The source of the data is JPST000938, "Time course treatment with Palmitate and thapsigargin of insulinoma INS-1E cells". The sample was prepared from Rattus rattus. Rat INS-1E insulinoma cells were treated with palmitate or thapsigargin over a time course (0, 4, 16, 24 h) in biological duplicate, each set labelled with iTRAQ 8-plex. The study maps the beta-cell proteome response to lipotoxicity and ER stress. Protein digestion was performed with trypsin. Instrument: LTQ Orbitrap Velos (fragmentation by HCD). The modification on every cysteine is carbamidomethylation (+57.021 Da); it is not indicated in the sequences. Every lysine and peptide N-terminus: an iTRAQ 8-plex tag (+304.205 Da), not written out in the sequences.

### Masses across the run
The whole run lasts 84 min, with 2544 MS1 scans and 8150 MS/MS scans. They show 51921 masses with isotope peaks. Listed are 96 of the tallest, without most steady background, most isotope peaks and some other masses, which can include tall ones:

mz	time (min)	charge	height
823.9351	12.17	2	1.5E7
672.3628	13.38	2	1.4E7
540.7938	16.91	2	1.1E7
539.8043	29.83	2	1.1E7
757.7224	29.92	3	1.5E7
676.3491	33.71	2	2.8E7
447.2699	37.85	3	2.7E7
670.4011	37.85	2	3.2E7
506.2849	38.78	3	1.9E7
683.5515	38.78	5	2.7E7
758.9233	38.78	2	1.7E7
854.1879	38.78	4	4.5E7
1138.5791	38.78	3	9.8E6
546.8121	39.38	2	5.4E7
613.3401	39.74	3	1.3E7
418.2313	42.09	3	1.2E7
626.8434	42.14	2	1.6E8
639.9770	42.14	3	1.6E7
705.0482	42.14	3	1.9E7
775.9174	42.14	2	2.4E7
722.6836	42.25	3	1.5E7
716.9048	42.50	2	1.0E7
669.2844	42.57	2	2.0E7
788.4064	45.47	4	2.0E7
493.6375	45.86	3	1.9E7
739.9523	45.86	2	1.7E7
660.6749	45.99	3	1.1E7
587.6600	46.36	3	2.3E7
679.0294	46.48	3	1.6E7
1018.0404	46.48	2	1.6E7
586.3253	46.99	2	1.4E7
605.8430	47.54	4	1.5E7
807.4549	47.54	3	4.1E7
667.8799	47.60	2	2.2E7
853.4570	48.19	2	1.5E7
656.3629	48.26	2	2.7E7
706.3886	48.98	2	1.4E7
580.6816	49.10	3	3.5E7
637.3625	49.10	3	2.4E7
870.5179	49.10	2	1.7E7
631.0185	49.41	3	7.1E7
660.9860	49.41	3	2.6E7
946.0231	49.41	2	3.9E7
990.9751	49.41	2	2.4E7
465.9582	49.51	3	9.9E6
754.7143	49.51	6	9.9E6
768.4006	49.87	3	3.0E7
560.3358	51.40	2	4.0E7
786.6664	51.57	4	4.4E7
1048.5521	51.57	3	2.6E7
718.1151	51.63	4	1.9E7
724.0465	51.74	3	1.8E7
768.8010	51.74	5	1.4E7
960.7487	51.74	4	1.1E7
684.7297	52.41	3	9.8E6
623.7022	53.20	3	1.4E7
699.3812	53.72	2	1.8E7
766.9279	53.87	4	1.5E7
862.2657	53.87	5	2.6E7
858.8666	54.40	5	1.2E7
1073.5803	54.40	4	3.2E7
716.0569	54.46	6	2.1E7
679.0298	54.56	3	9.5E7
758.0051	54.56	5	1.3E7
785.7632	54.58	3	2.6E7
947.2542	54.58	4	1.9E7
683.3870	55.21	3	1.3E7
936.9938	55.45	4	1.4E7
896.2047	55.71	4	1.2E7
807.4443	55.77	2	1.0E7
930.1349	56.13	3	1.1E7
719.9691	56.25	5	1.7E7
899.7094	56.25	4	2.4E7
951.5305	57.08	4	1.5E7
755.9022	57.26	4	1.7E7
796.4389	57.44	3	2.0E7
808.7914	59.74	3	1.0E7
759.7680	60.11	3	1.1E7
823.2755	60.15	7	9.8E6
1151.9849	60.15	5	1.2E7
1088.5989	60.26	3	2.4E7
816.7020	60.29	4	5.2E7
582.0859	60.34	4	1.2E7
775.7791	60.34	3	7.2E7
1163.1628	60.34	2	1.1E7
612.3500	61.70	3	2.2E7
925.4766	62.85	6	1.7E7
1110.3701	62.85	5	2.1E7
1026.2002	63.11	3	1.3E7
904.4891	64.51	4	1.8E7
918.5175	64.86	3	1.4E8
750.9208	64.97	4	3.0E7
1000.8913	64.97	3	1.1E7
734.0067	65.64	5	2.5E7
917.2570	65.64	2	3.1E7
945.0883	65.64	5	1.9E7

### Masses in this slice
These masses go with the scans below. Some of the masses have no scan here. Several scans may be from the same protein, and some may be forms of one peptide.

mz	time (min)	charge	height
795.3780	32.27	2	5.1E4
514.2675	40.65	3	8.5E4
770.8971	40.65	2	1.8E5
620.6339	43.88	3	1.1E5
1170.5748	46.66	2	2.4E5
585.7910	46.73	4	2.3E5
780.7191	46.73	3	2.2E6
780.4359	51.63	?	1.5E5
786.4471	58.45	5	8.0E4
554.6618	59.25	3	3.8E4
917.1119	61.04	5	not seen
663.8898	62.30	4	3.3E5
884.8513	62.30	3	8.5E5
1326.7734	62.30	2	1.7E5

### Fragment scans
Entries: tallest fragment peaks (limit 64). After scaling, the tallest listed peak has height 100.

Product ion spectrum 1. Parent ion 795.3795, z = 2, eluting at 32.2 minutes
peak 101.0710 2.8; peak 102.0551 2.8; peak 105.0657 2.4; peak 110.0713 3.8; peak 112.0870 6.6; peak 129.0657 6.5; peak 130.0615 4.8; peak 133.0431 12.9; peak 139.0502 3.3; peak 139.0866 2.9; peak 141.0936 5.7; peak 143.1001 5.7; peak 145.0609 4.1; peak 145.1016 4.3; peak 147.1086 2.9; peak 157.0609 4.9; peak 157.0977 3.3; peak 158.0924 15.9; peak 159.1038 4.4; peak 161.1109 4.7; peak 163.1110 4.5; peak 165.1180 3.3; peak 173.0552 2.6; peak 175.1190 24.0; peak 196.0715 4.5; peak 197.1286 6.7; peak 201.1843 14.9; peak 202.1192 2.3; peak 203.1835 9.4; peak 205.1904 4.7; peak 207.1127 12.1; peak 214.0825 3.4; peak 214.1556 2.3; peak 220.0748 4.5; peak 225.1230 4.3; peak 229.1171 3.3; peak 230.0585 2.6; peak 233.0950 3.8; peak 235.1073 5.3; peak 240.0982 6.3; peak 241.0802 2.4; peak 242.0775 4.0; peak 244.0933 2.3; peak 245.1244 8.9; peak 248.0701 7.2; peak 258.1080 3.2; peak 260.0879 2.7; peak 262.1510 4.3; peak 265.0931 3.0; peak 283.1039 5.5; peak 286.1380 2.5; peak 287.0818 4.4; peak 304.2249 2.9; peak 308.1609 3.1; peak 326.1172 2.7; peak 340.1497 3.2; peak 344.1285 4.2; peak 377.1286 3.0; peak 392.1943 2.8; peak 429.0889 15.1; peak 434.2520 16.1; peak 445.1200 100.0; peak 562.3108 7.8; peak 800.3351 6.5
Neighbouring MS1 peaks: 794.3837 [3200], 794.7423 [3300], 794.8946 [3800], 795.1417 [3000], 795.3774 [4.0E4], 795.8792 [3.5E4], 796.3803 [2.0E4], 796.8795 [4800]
Best hit: EQLDGSCSFSR
Confidence: confident
Protein: Cap binding complex dependent translation initiation factor (Ctif, D3ZD47, Rattus norvegicus)
Peaks accounted for:
101.0710,imm Q
102.0551,imm E
112.0870,imm R-NH3
133.0431,imm C(cam)
158.0924,y1-NH3
175.1190,y1
245.1244,y2-NH3
262.1510,y2
392.1943,y3-NH3
434.2520,b1
562.3108,b2
800.3351,y7

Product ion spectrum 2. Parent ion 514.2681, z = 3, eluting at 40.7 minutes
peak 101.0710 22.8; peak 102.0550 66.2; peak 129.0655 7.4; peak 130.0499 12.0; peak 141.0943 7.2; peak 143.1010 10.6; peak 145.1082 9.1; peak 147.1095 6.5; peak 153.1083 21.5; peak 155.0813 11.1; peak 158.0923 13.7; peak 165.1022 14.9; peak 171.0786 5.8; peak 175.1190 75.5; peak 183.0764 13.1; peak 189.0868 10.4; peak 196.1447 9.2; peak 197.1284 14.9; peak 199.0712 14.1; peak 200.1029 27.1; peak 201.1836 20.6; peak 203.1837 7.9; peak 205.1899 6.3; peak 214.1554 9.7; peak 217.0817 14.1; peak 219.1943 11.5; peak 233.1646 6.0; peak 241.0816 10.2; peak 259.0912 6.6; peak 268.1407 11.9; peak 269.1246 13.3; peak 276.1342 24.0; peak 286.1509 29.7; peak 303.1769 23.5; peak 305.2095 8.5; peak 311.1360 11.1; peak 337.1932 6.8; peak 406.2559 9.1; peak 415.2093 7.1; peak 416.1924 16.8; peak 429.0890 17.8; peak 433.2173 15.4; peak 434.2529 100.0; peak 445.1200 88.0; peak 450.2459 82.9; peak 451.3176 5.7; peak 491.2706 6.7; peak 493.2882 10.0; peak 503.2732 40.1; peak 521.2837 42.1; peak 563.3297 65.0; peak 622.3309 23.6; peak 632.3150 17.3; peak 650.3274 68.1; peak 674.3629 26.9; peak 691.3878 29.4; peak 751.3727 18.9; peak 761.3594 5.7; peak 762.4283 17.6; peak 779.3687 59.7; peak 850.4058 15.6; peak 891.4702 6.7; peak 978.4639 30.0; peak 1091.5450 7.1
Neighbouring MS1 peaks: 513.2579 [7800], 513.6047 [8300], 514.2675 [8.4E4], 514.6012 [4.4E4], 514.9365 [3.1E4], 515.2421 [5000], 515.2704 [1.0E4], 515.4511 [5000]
Best hit: ESEEAQIFQR
Confidence: confident
Protein: Caspase recruitment domain family, member 6 (Card6, D3ZVT3, Rattus norvegicus)
Peaks accounted for:
101.0710,imm Q
102.0550,imm E
158.0923,y1-NH3
175.1190,y1
189.0868,int. SE-CO
199.0712,int. SE-H2O
200.1029,int. AQ
217.0817,int. SE
241.0816,int. EE-H2O
259.0912,int. EE
276.1342,int. FQ
286.1509,y2-NH3
303.1769,y2
305.2095,intact tag
406.2559,a1
433.2173,y3-NH3
434.2529,b1
450.2459,y3
493.2882,a2
503.2732,b2-H2O
521.2837,b2
563.3297,y4
622.3309,a3
632.3150,b3-H2O
650.3274,b3
674.3629,y5-NH3
691.3878,y5
751.3727,a4
761.3594,b4-H2O
762.4283,y6
779.3687,b4
850.4058,b5
891.4702,y7
978.4639,b6
1091.5450,b7

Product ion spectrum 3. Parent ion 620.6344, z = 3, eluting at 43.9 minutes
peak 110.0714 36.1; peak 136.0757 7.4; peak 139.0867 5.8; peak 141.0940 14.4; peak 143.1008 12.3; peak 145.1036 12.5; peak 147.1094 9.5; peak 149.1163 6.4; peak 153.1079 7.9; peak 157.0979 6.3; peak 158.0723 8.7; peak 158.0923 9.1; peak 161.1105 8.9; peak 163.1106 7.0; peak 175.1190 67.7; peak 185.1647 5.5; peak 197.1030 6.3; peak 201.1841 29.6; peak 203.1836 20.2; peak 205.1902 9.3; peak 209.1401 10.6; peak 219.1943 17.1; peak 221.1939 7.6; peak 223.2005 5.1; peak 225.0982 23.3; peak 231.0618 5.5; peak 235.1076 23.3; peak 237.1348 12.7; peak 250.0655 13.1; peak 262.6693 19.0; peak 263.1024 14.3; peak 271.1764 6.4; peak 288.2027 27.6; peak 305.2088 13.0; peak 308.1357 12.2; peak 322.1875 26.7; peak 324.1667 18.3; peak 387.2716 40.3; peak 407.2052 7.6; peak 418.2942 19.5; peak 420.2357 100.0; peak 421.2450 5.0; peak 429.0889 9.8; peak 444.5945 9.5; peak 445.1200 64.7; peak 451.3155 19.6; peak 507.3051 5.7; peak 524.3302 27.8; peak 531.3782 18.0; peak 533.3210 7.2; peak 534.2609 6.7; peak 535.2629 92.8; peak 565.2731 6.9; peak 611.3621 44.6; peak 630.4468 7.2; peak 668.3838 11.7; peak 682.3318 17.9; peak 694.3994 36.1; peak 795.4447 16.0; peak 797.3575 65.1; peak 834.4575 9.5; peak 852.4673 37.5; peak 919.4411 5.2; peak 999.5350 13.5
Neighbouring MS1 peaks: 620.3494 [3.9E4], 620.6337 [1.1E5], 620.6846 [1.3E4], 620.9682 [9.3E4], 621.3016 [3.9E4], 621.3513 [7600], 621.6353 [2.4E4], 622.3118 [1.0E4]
Best hit: DDFDFGTM[+15.9949]SHVIR
Confidence: confident
Protein: proton-translocating NAD(P)(+) transhydrogenase (Nnt, A0A8I6A0P0, Rattus norvegicus)
Peaks accounted for:
110.0714,imm H
158.0923,y1-NH3
175.1190,y1
197.1030,int. SH-CO
209.1401,int. HV-CO
225.0982,int. SH
235.1076,int. DF-CO
237.1348,int. HV
262.6693,y4++
263.1024,int. DF
271.1764,y2-NH3
288.2027,y2
305.2088,intact tag
324.1667,int. SHV
387.2716,y3
420.2357,b1
421.2450,b1 isotope
507.3051,y4-NH3
524.3302,y4
535.2629,b2
611.3621,y5
682.3318,b3
694.3994,y6-CH4SO
795.4447,y7-CH4SO
797.3575,b4
852.4673,y8-CH4SO
999.5350,y9-CH4SO

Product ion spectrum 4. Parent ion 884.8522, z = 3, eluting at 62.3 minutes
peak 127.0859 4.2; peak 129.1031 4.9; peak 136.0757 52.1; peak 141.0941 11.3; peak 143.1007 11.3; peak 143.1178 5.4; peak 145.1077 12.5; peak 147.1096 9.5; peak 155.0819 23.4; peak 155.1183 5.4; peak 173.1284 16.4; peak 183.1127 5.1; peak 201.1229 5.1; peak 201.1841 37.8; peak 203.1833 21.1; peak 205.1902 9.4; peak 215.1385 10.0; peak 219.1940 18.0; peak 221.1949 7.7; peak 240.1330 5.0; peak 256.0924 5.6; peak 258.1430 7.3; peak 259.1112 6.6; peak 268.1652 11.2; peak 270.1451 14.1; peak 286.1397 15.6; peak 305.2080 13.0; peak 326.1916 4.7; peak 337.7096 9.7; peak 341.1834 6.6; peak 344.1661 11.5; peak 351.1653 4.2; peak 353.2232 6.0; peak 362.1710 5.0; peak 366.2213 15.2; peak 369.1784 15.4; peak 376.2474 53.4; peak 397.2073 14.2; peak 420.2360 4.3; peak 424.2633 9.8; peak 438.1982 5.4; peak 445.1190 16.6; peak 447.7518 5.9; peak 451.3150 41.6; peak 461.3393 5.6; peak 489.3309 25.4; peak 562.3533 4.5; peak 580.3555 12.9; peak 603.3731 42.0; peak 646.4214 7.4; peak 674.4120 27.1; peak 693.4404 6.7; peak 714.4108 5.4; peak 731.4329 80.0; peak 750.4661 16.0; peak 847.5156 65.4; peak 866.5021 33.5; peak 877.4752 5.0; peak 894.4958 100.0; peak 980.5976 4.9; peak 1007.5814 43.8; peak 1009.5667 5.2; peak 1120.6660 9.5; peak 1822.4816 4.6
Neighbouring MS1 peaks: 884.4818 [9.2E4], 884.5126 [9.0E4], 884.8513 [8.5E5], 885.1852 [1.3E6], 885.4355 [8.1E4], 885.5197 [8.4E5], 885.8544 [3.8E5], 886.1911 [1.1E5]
Best hit: ALNAGYILN[+0.9840]GLTVSIPGLEK
Confidence: probable
Protein: Coatomer subunit gamma-1 (Copg1, Q4AEF8, Rattus norvegicus)
Peaks accounted for:
127.0859,int. PG-CO
136.0757,imm Y
155.0819,int. PG
173.1284,int. TV-CO
183.1127,int. TV-H2O
201.1229,int. TV
215.1385,int. LT
268.1652,int. IPG
286.1397,int. LN[+0.9840]G
305.2080,intact tag
376.2474,b1
397.2073,int. PGLE
424.2633,y5++
451.3150,y1
461.3393,a2
489.3309,b2
562.3533,y2-H2O
580.3555,y2
603.3731,b3
646.4214,a4
674.4120,b4
693.4404,y3
714.4108,b5-NH3
731.4329,b5
750.4661,y4
847.5156,y5
866.5021,a6
877.4752,b6-NH3
894.4958,b6
1007.5814,b7
1120.6660,b8

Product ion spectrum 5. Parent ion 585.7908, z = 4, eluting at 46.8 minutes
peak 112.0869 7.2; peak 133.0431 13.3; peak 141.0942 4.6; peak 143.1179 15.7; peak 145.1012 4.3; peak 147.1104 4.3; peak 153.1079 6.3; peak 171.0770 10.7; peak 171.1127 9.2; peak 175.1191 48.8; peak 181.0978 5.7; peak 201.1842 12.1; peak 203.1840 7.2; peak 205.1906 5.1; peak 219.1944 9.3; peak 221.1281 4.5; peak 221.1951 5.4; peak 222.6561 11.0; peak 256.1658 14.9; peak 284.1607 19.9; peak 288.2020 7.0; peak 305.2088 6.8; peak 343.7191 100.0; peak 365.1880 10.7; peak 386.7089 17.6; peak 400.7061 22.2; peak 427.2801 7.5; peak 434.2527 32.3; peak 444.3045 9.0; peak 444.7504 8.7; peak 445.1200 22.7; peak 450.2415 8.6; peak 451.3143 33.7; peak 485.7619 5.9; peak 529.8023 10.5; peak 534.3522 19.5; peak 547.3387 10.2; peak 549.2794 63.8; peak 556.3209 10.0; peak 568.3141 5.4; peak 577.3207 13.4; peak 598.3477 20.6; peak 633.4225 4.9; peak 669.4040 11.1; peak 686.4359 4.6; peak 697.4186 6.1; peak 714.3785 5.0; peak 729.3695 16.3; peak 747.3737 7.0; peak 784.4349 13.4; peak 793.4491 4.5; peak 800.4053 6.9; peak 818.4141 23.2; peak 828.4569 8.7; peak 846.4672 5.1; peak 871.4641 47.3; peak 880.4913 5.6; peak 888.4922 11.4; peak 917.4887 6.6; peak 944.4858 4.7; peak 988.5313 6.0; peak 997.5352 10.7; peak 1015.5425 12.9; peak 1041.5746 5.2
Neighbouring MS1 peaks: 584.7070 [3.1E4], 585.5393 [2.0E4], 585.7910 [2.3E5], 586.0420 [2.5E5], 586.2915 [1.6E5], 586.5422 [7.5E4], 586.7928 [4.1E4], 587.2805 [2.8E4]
Best hit: EDPTAVACTFSCVM[+15.9949]K
Confidence: confident
Protein: Coatomer subunit gamma-1 (Copg1, Q4AEF8, Rattus norvegicus)
Peaks accounted for:
133.0431,imm C(cam)
305.2088,intact tag
434.2527,b1
451.3143,y1
534.3522,y2-CH4SO
549.2794,b2
598.3477,y2
633.4225,y3-CH4SO
697.4186,y3
729.3695,b4-H2O
747.3737,b4
793.4491,y4-CH4SO
800.4053,b5-H2O
818.4141,b5
880.4913,y5-CH4SO
917.4887,b6
944.4858,y5
988.5313,b7

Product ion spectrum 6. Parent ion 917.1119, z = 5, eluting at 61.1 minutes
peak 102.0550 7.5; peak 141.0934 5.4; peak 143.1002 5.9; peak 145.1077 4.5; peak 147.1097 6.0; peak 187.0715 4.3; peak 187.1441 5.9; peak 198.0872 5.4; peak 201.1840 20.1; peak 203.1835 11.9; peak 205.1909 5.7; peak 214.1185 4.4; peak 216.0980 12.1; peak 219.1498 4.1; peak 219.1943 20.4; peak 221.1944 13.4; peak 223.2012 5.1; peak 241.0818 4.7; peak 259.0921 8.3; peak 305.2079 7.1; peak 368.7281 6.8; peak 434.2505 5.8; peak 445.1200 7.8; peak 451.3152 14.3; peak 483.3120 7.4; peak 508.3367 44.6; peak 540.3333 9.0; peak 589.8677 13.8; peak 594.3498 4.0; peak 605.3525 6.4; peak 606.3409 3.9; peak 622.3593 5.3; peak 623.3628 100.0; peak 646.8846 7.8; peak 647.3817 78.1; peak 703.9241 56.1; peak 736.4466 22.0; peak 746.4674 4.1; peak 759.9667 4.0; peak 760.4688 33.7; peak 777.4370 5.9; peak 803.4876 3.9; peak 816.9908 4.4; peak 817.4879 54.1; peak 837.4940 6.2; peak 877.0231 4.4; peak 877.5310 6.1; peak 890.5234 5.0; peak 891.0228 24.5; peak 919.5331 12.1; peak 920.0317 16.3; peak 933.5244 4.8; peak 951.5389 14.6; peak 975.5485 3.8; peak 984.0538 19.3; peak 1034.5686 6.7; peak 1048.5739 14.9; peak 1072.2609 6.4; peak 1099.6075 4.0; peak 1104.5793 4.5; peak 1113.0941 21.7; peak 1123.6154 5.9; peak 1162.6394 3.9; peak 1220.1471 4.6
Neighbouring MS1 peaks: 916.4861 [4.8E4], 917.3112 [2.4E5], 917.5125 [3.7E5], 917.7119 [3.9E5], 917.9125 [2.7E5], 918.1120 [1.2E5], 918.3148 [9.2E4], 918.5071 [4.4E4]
Best hit: EKVNVDIINFGEEEVNTEKLTAFVNTLNGK
Confidence: confident
Protein: 26S proteasome non-ATPase regulatory subunit 4 (Psmd4, A6K2U1, Rattus norvegicus)
Peaks accounted for:
102.0550,imm E
187.0715,int. GE
198.0872,int. NT-H2O
214.1185,int. VN
216.0980,int. NT
241.0818,int. EE-H2O
259.0921,int. EE
305.2079,intact tag
434.2505,b1
451.3152,y1
483.3120,b3++
508.3367,y2
540.3333,b4++
589.8677,b5++
605.3525,y3-NH3
647.3817,b6++
703.9241,b7++
760.4688,b8++
777.4370,int. NTEK
817.4879,b9++
891.0228,b10++
919.5331,b11++
920.0317,b11++ isotope
933.5244,y6-NH3
975.5485,b12-NH3++
984.0538,b12++
1048.5739,b13++
1104.5793,b14-NH3++
1113.0941,b14++
1162.6394,b15++

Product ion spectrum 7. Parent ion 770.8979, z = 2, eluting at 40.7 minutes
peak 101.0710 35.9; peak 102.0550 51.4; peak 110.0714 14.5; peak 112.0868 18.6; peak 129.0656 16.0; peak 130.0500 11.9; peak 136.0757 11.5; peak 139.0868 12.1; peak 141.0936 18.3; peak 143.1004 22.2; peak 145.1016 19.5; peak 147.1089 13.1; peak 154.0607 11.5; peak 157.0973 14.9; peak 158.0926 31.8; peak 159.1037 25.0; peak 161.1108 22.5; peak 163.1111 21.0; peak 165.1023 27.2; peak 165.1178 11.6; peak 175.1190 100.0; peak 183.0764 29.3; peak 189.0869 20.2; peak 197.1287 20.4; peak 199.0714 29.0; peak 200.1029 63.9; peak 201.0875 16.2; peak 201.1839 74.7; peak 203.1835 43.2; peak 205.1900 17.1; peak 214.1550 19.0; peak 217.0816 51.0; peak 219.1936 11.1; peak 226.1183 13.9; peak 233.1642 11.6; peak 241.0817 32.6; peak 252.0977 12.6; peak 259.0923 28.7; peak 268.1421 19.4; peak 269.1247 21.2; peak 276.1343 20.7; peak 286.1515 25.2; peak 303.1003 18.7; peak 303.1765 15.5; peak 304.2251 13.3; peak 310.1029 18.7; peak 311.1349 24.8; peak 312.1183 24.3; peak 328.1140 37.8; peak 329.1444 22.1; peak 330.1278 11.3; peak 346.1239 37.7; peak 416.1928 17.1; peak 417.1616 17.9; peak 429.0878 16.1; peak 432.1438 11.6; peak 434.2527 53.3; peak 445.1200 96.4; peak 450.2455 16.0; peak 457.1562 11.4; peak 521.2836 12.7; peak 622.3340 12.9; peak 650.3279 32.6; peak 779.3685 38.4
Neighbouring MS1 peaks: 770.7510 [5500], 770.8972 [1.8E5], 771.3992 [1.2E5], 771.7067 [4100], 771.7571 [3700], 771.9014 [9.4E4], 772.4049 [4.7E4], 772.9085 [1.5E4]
Same neutral mass as scan 2, at another charge and at about the same time. The peaks in common include that scan's b1, b2, b3, b4, y1, y2 and y3.
Best hit: ESEEAQIFQR
Confidence: confident
Protein: Caspase recruitment domain family, member 6 (Card6, D3ZVT3, Rattus norvegicus)
Peaks accounted for:
101.0710,imm Q
102.0550,imm E
112.0868,imm R-NH3
158.0926,y1-NH3
175.1190,y1
286.1515,y2-NH3
303.1765,y2
311.1349,int. EAQ-H2O
312.1183,int. EEA-H2O
328.1140,int. SEE-H2O
329.1444,int. EAQ
330.1278,int. EEA
346.1239,int. SEE
417.1616,int. SEEA
434.2527,b1
450.2455,y3
521.2836,b2
622.3340,a3
650.3279,b3
779.3685,b4

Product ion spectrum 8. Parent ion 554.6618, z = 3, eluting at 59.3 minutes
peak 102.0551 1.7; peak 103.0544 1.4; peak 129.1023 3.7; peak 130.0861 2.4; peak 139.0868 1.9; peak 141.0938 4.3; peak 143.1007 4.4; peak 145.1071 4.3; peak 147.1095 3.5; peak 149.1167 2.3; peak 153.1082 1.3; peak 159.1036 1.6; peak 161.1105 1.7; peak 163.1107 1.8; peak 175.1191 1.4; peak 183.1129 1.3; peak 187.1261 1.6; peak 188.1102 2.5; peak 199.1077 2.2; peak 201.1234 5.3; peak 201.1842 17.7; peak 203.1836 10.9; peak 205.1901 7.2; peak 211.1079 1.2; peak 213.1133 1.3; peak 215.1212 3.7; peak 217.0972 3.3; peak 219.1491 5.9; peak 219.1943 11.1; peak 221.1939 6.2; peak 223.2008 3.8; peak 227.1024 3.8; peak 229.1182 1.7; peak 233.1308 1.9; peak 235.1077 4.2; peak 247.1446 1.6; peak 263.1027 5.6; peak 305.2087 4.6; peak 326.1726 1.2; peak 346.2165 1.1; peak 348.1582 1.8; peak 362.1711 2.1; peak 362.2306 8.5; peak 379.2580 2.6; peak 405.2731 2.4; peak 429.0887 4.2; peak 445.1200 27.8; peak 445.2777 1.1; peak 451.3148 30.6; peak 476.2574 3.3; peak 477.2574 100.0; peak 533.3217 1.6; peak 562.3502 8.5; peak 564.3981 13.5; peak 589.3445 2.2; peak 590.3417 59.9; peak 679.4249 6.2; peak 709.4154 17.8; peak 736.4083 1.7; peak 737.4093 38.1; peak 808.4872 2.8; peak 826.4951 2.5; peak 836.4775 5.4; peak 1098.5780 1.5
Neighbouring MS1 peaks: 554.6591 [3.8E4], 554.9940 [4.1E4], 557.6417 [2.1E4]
Best hit: GDLFVFDLK
Confidence: confident
Protein: Beta-mannosidase (Manba, Q4FZV0, Rattus norvegicus)
Peaks accounted for:
201.1234,int. DL-CO
219.1491,int. FV-CO
229.1182,int. DL
235.1077,int. FD-CO
247.1446,int. FV
263.1027,int. FD
305.2087,intact tag
362.1711,int. VFD
362.2306,b1
451.3148,y1
477.2574,b2
562.3502,a3
564.3981,y2
590.3417,b3
679.4249,y3
709.4154,a4
737.4093,b4
808.4872,y4-H2O
826.4951,y4
836.4775,b5
1098.5780,b7

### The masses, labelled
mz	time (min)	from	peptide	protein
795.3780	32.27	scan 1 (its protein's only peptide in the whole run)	EQLDGSCSFSR	Ctif (rests on one peptide)
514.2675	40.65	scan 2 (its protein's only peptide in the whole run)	ESEEAQIFQR	Card6 (rests on one peptide)
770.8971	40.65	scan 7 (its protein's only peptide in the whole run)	ESEEAQIFQR	Card6 (rests on one peptide)
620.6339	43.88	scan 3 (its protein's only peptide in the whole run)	DDFDFGTM[+15.9949]SHVIR	Nnt (rests on one peptide)
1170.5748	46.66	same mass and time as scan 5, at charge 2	EDPTAVACTFSCVM[+15.9949]K	Copg1
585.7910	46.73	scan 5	EDPTAVACTFSCVM[+15.9949]K	Copg1
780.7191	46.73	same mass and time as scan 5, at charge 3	EDPTAVACTFSCVM[+15.9949]K	Copg1
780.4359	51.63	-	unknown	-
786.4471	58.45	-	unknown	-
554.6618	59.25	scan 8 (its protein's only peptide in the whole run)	GDLFVFDLK	Manba (rests on one peptide)
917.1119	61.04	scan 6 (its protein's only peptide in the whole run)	EKVNVDIINFGEEEVNTEKLTAFVNTLNGK	Psmd4 (rests on one peptide)
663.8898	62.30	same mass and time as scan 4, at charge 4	ALNAGYILN[+0.9840]GLTVSIPGLEK	Copg1
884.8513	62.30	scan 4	ALNAGYILN[+0.9840]GLTVSIPGLEK	Copg1
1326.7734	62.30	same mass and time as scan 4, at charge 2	ALNAGYILN[+0.9840]GLTVSIPGLEK	Copg1

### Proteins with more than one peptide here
- Scans 4 and 5: 2 peptides of Coatomer subunit gamma-1 (Copg1, Q4AEF8, Rattus norvegicus). These scans cover residues 541-560 and 715-729 of its 874 residues.